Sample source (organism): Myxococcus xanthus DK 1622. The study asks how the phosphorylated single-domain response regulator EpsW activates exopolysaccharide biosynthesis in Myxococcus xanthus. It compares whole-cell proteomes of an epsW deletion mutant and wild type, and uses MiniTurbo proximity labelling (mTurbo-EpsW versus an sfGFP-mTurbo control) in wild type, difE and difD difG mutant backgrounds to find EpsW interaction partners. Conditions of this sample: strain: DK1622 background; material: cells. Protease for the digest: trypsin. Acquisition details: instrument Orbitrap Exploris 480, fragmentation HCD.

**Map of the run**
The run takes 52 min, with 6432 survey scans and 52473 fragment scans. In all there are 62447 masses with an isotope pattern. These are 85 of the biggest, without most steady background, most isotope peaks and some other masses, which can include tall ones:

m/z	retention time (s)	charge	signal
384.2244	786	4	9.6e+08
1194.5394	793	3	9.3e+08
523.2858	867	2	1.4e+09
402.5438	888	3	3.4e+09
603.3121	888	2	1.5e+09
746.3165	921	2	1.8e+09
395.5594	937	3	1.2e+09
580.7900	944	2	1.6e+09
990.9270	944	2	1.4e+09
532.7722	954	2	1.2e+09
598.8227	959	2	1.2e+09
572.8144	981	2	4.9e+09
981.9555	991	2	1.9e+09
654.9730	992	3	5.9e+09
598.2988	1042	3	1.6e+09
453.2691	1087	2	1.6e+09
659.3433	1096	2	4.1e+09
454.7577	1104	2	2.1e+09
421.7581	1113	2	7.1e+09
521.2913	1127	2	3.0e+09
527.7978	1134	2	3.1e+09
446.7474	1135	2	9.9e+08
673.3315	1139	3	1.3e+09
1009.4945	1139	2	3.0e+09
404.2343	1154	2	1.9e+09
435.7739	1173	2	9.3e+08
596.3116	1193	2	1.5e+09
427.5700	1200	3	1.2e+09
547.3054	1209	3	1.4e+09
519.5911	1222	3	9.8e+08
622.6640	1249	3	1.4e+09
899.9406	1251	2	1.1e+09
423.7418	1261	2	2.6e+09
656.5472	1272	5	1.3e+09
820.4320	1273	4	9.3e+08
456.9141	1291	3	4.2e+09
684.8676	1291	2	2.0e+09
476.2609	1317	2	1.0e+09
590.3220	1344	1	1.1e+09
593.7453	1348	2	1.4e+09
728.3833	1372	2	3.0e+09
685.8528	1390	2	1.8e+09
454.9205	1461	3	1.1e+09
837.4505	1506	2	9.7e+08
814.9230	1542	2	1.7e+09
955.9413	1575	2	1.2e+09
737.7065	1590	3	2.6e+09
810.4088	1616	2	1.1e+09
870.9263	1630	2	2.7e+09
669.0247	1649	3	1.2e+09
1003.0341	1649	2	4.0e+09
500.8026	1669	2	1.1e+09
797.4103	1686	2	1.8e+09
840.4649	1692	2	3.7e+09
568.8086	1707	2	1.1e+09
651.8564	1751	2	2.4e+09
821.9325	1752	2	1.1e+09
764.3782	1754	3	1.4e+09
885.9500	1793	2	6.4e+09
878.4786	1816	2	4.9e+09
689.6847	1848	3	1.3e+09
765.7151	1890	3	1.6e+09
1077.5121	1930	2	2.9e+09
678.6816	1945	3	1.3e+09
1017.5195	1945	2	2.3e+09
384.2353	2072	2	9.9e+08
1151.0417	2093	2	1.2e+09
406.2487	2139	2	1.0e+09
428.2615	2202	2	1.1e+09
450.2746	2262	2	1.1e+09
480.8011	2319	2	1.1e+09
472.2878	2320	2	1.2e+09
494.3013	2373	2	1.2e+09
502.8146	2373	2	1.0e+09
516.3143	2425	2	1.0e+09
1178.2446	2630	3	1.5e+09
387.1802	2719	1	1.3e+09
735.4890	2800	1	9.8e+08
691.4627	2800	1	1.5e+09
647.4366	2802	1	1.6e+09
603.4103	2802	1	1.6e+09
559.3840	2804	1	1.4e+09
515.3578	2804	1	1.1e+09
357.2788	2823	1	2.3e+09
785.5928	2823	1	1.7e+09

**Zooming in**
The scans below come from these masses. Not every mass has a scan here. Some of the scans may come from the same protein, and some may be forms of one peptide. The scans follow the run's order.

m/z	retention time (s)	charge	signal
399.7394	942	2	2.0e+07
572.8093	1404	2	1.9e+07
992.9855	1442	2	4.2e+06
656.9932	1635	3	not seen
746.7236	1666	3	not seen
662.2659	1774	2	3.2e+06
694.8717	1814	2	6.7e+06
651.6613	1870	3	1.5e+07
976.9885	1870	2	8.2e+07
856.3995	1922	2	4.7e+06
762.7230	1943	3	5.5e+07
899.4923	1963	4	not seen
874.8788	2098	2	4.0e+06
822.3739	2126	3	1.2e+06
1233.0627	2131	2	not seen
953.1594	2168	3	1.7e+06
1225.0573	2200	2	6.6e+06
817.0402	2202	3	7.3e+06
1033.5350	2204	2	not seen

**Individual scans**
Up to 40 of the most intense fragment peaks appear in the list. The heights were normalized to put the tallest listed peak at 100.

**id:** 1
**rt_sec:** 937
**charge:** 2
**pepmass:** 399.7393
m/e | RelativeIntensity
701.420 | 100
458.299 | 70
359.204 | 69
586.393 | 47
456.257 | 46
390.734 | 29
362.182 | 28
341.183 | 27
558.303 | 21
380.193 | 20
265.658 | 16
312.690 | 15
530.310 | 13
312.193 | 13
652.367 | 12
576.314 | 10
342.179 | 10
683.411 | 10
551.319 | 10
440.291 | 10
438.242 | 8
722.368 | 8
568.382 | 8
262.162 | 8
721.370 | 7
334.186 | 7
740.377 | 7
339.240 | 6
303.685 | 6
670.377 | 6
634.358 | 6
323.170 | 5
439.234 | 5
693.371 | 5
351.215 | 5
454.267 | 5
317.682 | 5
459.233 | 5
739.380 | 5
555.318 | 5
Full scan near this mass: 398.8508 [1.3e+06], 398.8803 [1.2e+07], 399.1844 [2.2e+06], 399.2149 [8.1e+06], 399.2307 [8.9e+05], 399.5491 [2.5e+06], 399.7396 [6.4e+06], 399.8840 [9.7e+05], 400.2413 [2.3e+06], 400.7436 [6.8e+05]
First choice: PDKPITK 99%
Source protein: Large ribosomal subunit protein uL16 (rplP, Q1D768)
Ions assigned:
312.193 PIT internal
317.682 b6-H2O++
323.170 b3-H2O
339.240 KPI internal
341.183 b3
351.215 y6++
390.734 prec-H2O++
440.291 y4-H2O
454.267 DKPI internal
458.299 y4
551.319 b5
568.382 y5-H2O
586.393 y5
634.358 b6-H2O
652.367 b6
683.411 y6-H2O
701.420 y6

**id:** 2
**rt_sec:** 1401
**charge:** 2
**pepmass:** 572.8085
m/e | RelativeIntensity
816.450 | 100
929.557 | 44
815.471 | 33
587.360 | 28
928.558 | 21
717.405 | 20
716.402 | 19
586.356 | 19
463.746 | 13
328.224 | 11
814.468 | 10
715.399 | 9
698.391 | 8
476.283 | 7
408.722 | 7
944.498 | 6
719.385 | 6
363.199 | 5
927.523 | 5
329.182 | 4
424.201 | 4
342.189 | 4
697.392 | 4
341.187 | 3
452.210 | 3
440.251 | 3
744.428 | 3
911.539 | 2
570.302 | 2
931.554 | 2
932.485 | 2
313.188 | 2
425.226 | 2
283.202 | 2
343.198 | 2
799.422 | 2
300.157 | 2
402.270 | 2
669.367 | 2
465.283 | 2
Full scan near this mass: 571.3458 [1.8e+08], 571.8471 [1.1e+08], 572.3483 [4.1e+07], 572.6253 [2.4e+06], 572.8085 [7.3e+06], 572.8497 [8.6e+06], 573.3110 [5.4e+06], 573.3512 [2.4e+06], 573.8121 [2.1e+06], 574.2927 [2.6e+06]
First choice: SLQPGWITSR 90%
Source protein: Large ribosomal subunit protein uL16 (rplP, Q1D768)
Ions assigned:
329.182 b3
363.199 y3
408.722 y7++
463.746 y8-H2O++
476.283 y4
719.385 y6
944.498 y8

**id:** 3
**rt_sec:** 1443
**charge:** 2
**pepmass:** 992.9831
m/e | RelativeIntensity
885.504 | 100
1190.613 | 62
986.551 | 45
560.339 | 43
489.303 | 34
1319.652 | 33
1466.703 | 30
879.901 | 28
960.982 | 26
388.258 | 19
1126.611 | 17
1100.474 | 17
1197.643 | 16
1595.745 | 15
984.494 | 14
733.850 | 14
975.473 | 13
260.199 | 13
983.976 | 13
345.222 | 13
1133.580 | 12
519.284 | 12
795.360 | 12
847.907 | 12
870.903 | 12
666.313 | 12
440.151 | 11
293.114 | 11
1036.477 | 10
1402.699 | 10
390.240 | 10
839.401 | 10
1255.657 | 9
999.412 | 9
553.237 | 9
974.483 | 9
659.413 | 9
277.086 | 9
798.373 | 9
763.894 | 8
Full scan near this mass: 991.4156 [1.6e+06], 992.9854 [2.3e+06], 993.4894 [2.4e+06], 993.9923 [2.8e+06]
First choice: ILYEM[Oxidation]EGM[Oxidation]TPEVATGALK 99%
Source protein: Large ribosomal subunit protein uL16 (rplP, Q1D768)
Ions assigned:
260.199 y2
277.086 EM[Oxidation] internal
293.114 YE internal
388.258 y4
390.240 b3
440.151 YEM[Oxidation] internal
489.303 y5
519.284 b4
553.237 LYEM[Oxidation] internal
560.339 y6
659.413 y7
666.313 b5
733.850 y14++
795.360 b6
798.373 y15++
847.907 y16-CH4SO++
870.903 y16-H2O++
879.901 y16++
885.504 y9
960.982 prec-CH4SO++
983.976 prec-H2O++
986.551 y10
999.412 b8
1100.474 b9
1126.611 y12-CH4SO
1133.580 y11
1190.613 y12
1255.657 y13-CH4SO
1319.652 y13
1402.699 y14-CH4SO
1466.703 y14
1595.745 y15

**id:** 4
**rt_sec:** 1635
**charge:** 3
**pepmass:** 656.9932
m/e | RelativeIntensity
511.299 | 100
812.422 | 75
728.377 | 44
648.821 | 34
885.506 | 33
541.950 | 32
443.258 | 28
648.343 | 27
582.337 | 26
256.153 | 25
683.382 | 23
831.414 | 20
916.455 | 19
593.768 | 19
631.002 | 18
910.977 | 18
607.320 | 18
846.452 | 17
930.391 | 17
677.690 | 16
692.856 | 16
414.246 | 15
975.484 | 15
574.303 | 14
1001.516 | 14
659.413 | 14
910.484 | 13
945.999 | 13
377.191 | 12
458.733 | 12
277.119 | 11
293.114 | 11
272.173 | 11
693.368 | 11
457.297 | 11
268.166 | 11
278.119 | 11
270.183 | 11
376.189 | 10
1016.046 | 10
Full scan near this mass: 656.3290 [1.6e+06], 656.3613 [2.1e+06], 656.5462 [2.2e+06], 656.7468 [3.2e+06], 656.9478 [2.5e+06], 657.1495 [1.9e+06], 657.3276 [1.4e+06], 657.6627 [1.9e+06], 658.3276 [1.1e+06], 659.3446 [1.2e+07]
First choice: ILYEMEGM[Oxidation]TPEVATGALK 30%; else ILYEM[Oxidation]EGMTPEVATGALK 30%
The peaks do not settle the modification site.
Source protein: Large ribosomal subunit protein uL16 (rplP, Q1D768), if the peptide is right
Ions assigned, taking the likeliest candidate:
443.258 y9++
659.413 y7
885.506 y9
Likely interfering peptide: RGQGPETTIVHHAAPAPVAASVGVEYTAPAAPR/5 at m/z 656.55, with y2 272.173, y4 414.246, y5 511.299, y6 582.337, y7 683.382, y8 846.452, y9 975.484

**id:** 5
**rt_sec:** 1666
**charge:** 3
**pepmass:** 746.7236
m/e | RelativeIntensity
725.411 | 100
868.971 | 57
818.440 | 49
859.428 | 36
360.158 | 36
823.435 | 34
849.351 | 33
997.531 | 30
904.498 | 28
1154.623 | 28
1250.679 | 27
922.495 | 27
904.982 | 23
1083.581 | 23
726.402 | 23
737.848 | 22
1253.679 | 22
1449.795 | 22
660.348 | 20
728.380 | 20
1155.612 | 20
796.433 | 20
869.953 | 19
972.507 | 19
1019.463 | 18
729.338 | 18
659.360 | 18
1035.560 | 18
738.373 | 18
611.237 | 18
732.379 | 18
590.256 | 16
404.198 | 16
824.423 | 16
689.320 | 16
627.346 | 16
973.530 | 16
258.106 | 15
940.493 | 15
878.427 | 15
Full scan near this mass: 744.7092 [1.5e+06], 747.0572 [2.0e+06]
First choice: LMDAATGEPVVASSLHQIAATR 90%
Source protein: Dioxygenase (MXAN_4050, Q1D545)
Ions assigned:
258.106 DAA internal
360.158 b3
627.346 y12++
725.411 y14++
796.433 y7
818.440 y16++
868.971 y17++
904.498 y18++
997.531 y20++
1083.581 y10
1154.623 y11
1253.679 y12
1449.795 y14

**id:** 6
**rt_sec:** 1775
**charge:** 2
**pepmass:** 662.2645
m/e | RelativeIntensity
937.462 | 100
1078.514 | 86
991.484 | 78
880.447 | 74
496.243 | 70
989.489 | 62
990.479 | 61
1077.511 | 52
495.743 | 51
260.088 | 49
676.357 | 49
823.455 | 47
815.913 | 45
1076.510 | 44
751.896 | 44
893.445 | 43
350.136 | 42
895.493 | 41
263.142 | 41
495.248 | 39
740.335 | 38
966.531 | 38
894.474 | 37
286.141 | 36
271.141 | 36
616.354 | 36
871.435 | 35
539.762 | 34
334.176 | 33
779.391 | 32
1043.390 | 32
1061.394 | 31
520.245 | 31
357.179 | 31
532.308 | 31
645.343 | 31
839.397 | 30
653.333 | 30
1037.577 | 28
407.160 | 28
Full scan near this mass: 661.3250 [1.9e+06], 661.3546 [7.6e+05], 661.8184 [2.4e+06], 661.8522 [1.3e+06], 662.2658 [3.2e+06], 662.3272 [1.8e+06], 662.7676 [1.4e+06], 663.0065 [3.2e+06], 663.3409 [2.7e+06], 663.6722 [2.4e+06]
First choice: GSDMTYGEYGLM 35%
Source protein: Large ribosomal subunit protein uL16 (rplP, Q1D768), if the peptide is right
Ions assigned:
260.088 b3
263.142 y2
1043.390 b10-H2O
1061.394 b10

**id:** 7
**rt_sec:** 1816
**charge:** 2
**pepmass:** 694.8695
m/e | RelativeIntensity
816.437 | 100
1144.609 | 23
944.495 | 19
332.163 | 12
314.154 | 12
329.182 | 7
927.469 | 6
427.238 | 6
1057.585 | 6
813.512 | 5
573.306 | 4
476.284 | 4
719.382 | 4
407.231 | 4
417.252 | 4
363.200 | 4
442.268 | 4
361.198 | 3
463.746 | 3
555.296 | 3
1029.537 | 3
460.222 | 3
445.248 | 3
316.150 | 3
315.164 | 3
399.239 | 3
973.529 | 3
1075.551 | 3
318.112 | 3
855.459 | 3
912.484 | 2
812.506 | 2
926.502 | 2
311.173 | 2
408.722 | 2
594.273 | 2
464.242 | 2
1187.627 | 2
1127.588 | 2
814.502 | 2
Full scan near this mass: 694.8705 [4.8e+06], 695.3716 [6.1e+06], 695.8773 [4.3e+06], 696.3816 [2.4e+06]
Relative to scan 2, this peptide measures about 244.12 Da heavier. Shared peaks include scan 2's y3, y4, y6, y7++ and y8. Shifted by that mass: scan 2's b3 to 573.306 (b5 here).
First choice: LMSLQPGWITSR 99%
Source protein: Large ribosomal subunit protein uL16 (rplP, Q1D768)
Ions assigned:
311.173 SLQ-H2O internal
314.154 b3-H2O
329.182 SLQ internal
332.163 b3
363.200 y3
408.722 y7++
417.252 a4
427.238 b4-H2O
445.248 b4
460.222 MSLQ internal
463.746 y8-H2O++
464.242 y8-NH3++
476.284 y4
555.296 b5-H2O
573.306 b5
719.382 y6
816.437 y7
927.469 y8-NH3
944.495 y8
1057.585 y9
1127.588 b10
1144.609 y10

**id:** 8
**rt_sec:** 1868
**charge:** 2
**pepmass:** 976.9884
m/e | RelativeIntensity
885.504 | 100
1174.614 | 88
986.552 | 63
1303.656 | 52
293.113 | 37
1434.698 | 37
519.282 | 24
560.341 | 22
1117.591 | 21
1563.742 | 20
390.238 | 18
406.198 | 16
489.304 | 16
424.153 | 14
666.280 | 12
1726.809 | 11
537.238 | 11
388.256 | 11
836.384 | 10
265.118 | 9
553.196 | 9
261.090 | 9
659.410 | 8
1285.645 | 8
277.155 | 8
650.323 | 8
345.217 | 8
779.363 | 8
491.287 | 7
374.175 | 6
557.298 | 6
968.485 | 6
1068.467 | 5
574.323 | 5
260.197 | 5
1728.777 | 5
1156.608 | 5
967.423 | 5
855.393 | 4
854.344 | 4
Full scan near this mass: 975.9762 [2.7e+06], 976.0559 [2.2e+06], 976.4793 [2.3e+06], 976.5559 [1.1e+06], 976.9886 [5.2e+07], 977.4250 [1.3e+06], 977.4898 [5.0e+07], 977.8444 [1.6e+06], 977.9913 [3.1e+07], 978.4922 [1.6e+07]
Relative to scan 3, the neutral mass is about 31.99 Da lighter. The peaks in common include that scan's b4, y2, y4, y5, y6, y7, y9 and y10. Moved by the same mass: scan 3's b8 to 967.423, b9 to 1068.467, y14 to 1434.698, y15 to 1563.742.
First choice: ILYEMEGMTPEVATGALK 99%
Source protein: Large ribosomal subunit protein uL16 (rplP, Q1D768)
Ions assigned:
260.197 y2
261.090 EM internal
265.118 YE-CO internal
277.155 LY internal
293.113 YE internal
388.256 y4
390.238 b3
406.198 LYE internal
424.153 YEM internal
489.304 y5
491.287 a4
519.282 b4
537.238 LYEM internal
553.196 YEME internal
560.341 y6
650.323 b5
659.410 y7
779.363 b6
836.384 b7
855.393 y16-NH3++
885.504 y9
967.423 b8
968.485 prec-NH3++
986.552 y10
1068.467 b9
1117.591 y11
1156.608 y12-H2O
1174.614 y12
1285.645 y13-H2O
1303.656 y13
1434.698 y14
1563.742 y15
1726.809 y16

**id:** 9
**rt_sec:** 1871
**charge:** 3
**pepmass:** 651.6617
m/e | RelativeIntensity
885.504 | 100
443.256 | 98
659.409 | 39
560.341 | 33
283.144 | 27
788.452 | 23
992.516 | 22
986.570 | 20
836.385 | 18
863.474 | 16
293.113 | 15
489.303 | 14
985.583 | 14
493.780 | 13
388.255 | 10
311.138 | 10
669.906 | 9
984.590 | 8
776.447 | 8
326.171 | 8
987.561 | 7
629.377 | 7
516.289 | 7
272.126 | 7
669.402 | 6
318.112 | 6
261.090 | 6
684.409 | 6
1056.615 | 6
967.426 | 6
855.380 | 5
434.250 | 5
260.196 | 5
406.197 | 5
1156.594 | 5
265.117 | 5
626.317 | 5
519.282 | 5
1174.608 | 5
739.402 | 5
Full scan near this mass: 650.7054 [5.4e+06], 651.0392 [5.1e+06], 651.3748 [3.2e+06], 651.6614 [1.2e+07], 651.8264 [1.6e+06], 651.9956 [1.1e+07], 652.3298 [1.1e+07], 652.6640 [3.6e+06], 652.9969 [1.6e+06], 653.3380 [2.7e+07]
Same neutral mass as scan 8, at another charge and at about the same time. The peaks in common include that scan's b8, y2, y4, y5, y6, y7, y9 and y12.
First choice: ILYEMEGMTPEVATGALK 99%
Source protein: Large ribosomal subunit protein uL16 (rplP, Q1D768)
Ions assigned:
260.196 y2
261.090 EM internal
265.117 YE-CO internal
293.113 YE internal
318.112 MEG internal
326.171 PEV internal
388.255 y4
406.197 LYE internal
434.250 y9-H2O++
443.256 y9++
489.303 y5
493.780 y10++
519.282 b4
560.341 y6
659.409 y7
788.452 y8
836.385 b7
885.504 y9
967.426 b8
1156.594 y12-H2O
1174.608 y12

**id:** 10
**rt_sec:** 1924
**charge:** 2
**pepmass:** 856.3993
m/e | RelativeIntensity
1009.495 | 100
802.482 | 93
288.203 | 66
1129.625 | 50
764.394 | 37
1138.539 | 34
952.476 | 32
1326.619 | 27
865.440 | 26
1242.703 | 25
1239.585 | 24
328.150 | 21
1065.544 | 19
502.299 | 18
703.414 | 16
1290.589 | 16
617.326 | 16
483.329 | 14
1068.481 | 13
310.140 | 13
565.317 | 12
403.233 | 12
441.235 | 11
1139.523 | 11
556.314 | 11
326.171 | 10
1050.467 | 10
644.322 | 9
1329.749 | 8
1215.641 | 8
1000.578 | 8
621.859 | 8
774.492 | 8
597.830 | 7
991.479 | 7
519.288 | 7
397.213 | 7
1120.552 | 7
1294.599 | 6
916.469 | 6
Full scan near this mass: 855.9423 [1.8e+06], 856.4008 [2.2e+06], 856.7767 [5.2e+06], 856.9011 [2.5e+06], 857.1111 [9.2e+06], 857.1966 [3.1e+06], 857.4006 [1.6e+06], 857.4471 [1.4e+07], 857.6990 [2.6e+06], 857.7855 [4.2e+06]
Compared with scan 8, this peptide measures about 241.18 Da lighter. Shared peaks include scan 8's b4 and b9. Shifted by that mass: that scan's y9 to 644.322 (y7 here).
First choice: ILYEMEGMTPEVATGA 60%
Source protein: Large ribosomal subunit protein uL16 (rplP, Q1D768), if the peptide is right
Ions assigned:
519.288 b4
644.322 y7
1050.467 b9-H2O
1068.481 b9

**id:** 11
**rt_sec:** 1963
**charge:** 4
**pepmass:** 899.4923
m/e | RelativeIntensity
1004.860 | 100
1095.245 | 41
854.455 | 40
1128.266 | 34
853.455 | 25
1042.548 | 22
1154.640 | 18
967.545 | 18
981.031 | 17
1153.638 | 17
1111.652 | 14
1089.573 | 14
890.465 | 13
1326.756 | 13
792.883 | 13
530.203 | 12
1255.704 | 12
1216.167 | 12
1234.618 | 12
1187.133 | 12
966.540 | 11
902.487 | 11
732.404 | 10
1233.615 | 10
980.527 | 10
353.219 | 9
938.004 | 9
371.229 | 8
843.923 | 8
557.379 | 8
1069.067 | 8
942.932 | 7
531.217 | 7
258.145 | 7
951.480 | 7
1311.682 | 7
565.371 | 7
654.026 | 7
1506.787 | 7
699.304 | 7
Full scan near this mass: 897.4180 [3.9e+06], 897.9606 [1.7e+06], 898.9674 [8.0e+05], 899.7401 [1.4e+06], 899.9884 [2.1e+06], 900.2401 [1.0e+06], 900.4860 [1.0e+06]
First choice: VLVGTLPEDLQGHVYVAGPSVHAGSPALASDGLVLR 90%
Source protein: Dioxygenase (MXAN_4050, Q1D545)
Ions assigned:
258.145 VGT internal
353.219 PALA internal
371.229 LVGT internal
557.379 y5
565.371 b6-H2O
732.404 y15++
853.455 y26+++
902.487 y19++
938.004 y20++
1004.860 y30+++
1042.548 y31+++
1069.067 y22++
1095.245 y33+++
1111.652 y11
1128.266 y34+++
1187.133 y24++
1255.704 y13
1326.756 y14
1506.787 y30++

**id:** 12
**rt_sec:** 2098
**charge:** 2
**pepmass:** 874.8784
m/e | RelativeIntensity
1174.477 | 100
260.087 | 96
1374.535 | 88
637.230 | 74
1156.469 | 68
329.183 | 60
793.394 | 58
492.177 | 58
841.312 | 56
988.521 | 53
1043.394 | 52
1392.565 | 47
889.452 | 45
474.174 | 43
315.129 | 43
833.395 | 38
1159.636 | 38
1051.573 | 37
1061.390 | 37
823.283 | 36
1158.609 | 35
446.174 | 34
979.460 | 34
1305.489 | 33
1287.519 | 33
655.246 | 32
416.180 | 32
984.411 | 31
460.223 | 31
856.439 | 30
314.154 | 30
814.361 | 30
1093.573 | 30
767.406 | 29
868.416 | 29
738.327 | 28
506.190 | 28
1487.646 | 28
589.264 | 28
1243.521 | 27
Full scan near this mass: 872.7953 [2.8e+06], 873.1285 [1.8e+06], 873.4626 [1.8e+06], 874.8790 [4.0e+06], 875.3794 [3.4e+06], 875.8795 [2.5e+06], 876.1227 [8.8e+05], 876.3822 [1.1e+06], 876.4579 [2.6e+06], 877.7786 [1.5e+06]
First choice: GSDMTYGEYGLMSLQP 99%
Source protein: Large ribosomal subunit protein uL16 (rplP, Q1D768)
Ions assigned:
260.087 b3
329.183 SLQ internal
460.223 MSLQ internal
474.174 b5-H2O
492.177 b5
637.230 b6-H2O
655.246 b6
823.283 b8-H2O
841.312 b8
1043.394 b10-H2O
1061.390 b10
1156.469 b11-H2O
1174.477 b11
1287.519 b12-H2O
1305.489 b12
1374.535 b13-H2O
1392.565 b13
1487.646 b14-H2O

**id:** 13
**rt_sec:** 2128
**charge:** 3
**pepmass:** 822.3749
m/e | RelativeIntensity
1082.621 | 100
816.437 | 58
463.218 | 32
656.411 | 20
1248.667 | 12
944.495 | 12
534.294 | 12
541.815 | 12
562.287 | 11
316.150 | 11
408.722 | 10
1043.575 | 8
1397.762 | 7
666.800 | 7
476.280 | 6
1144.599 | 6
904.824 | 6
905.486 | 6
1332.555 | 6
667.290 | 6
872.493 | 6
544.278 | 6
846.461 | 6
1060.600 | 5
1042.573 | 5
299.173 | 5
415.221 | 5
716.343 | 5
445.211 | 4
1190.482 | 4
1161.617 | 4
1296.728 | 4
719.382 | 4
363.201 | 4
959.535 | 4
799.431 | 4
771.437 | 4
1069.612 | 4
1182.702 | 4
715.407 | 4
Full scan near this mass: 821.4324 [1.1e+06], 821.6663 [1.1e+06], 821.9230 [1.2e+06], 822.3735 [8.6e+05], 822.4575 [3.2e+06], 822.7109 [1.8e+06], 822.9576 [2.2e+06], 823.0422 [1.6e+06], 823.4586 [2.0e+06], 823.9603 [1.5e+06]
Compared with scan 7, this peptide measures about 1076.38 Da heavier. Shared peaks include scan 7's y3, y4, y6, y7, y7++, y8 and y10.
First choice: GSDM[Oxidation]TYGEYGLMSLQPGWITSR 60%; else GSDMTYGEYGLM[Oxidation]SLQPGWITSR 30%
The peaks do not settle the modification site.
Source protein: Large ribosomal subunit protein uL16 (rplP, Q1D768)
Ions assigned, taking the likeliest candidate:
363.201 y3
408.722 y7++
463.218 EYGL internal
476.280 y4
719.382 y6
816.437 y7
944.495 y8
1144.599 y10
1190.482 b11

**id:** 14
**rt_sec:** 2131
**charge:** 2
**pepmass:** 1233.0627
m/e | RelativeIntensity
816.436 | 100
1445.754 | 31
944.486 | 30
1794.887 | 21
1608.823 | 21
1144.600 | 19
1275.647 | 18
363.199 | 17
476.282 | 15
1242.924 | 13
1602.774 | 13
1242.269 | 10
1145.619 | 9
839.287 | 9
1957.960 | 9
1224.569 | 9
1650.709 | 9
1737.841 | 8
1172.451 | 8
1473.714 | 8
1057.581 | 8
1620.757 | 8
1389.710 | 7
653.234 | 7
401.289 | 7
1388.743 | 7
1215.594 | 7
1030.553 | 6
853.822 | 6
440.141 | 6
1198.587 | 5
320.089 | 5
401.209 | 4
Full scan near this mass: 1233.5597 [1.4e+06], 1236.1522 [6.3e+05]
Against scan 7, this peptide measures about 1076.39 Da heavier. Shared peaks include scan 7's y3, y4, y7, y8, y9 and y10.
First choice: GSDM[Oxidation]TYGEYGLMSLQPGWITSR 99%
Source protein: Large ribosomal subunit protein uL16 (rplP, Q1D768)
Ions assigned:
363.199 y3
476.282 y4
653.234 b6-H2O
816.436 y7
839.287 b8-H2O
944.486 y8
1057.581 y9
1144.600 y10
1172.451 b11-H2O
1275.647 y11
1388.743 y12
1445.754 y13
1608.823 y14
1737.841 y15
1794.887 y16
1957.960 y17

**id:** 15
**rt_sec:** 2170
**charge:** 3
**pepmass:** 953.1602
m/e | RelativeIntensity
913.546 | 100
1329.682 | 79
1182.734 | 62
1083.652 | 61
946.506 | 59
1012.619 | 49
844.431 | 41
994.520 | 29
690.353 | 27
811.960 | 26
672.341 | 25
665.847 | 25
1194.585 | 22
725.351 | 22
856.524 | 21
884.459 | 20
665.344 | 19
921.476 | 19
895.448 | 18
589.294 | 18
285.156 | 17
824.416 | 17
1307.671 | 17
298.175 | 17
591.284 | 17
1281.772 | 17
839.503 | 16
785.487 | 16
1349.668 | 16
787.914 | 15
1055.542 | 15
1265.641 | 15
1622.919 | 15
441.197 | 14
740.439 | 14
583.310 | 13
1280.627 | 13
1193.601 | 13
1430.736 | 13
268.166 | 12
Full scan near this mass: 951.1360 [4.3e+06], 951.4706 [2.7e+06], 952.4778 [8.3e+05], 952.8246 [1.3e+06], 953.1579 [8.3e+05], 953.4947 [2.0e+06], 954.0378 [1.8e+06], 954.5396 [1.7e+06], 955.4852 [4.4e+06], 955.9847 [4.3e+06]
First choice: TTLADVSLTLGPQETPNTAPFLVEGER as its M+1 isotope 60%
Source protein: Dioxygenase (MXAN_4050, Q1D545), if the peptide is right
Ions assigned:
268.166 LGP internal
298.175 b3-H2O
583.310 b6-H2O
589.294 y5
665.344 y12++
665.847 y12++ M+1
844.431 y15++
946.506 y8
1329.682 y12
1430.736 y13

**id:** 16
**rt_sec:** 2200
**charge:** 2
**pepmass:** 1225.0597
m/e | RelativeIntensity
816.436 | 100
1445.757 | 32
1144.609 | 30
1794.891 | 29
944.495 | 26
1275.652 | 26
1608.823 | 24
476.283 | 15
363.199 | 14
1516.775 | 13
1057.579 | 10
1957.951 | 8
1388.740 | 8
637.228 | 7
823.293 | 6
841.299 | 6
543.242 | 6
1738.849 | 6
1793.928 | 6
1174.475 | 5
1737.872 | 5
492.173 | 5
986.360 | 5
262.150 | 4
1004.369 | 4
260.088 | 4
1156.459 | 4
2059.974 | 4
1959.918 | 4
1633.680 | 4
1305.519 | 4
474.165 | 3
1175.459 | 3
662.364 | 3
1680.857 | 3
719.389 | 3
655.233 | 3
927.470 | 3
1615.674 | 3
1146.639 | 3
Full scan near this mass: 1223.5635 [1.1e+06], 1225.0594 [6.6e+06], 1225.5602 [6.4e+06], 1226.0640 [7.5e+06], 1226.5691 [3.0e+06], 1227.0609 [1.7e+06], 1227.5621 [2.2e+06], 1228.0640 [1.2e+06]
Against scan 14, this peptide measures about 16.01 Da lighter. Shared peaks include scan 14's y10, y11, y12, y13, y14, y15, y16 and y17.
First choice: GSDMTYGEYGLMSLQPGWITSR 99%
Source protein: Large ribosomal subunit protein uL16 (rplP, Q1D768)
Ions assigned:
260.088 b3
262.150 y2
363.199 y3
474.165 b5-H2O
476.283 y4
492.173 b5
637.228 b6-H2O
655.233 b6
662.364 y5
719.389 y6
816.436 y7
823.293 b8-H2O
841.299 b8
927.470 y8-NH3
944.495 y8
986.360 b9-H2O
1004.369 b9
1057.579 y9
1144.609 y10
1156.459 b11-H2O
1174.475 b11
1275.652 y11
1305.519 b12
1388.740 y12
1445.757 y13
1608.823 y14
1615.674 b15-H2O
1633.680 b15
1737.872 y15
1794.891 y16
1957.951 y17

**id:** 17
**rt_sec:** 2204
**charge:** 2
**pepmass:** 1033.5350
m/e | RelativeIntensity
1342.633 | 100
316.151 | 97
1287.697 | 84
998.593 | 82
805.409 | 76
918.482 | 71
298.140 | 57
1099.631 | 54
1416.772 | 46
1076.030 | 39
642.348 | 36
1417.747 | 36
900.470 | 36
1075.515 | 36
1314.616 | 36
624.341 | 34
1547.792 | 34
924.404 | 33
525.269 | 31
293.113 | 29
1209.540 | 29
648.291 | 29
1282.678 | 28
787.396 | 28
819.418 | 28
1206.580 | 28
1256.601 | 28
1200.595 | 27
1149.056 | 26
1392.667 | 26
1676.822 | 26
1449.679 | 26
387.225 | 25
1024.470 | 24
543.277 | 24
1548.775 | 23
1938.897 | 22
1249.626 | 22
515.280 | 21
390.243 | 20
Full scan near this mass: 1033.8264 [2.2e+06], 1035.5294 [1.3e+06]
Relative to scan 8, the neutral mass is about 113.09 Da heavier. Recurring here: scan 8's b3. Shifted by that mass: scan 8's y9 to 998.593 (y10 here), y10 to 1099.631 (y11 here), y12 to 1287.697 (y13 here), y14 to 1547.792 (y15 here), y15 to 1676.822 (y16 here).
First choice: ILYEMEGMTPEVATGALKL 80%
Source protein: Large ribosomal subunit protein uL16 (rplP, Q1D768), if the peptide is right
Ions assigned:
390.243 b3
998.593 y10
1099.631 y11
1287.697 y13
1547.792 y15
1676.822 y16

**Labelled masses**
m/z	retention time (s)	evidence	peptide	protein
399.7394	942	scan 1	PDKPITK	rplP
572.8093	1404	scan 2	SLQPGWITSR	rplP
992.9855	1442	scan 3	ILYEM[Oxidation]EGM[Oxidation]TPEVATGALK	rplP
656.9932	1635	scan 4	ILYEMEGM[Oxidation]TPEVATGALK (only a guess)	rplP, if the peptide is right
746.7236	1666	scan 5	LMDAATGEPVVASSLHQIAATR	Dioxygenase (Q1D545)
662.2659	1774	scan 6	GSDMTYGEYGLM (only a guess)	rplP, if the peptide is right
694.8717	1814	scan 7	LMSLQPGWITSR	rplP
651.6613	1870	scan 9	ILYEMEGMTPEVATGALK	rplP
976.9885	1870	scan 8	ILYEMEGMTPEVATGALK	rplP
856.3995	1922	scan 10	ILYEMEGMTPEVATGA (uncertain)	rplP, if the peptide is right
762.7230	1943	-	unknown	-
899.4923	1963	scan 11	VLVGTLPEDLQGHVYVAGPSVHAGSPALASDGLVLR	Dioxygenase (Q1D545)
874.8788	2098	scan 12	GSDMTYGEYGLMSLQP	rplP
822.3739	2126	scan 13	GSDM[Oxidation]TYGEYGLMSLQPGWITSR (site uncertain)	rplP
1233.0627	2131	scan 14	GSDM[Oxidation]TYGEYGLMSLQPGWITSR	rplP
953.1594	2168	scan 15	TTLADVSLTLGPQETPNTAPFLVEGER as its M+1 isotope (uncertain)	Dioxygenase (Q1D545), if the peptide is right
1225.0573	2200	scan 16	GSDMTYGEYGLMSLQPGWITSR	rplP
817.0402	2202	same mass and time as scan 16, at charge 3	GSDMTYGEYGLMSLQPGWITSR	rplP
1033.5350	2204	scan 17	ILYEMEGMTPEVATGALKL (uncertain)	rplP, if the peptide is right

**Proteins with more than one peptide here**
- Scans 1, 2, 3, 7, 8, 9, 12, 13, 14 and 16: 6 peptides of Large ribosomal subunit protein uL16 (rplP, Q1D768). These scans cover residues 24-45, 70-76 and 102-119 of its 139 residues. Scans 4, 6, 10 and 17 may belong here too.
- Scans 5 and 11: 2 peptides of Dioxygenase (MXAN_4050, Q1D545). These scans cover residues 88-123 and 297-318 of its 738 residues. Scan 15 may belong here too.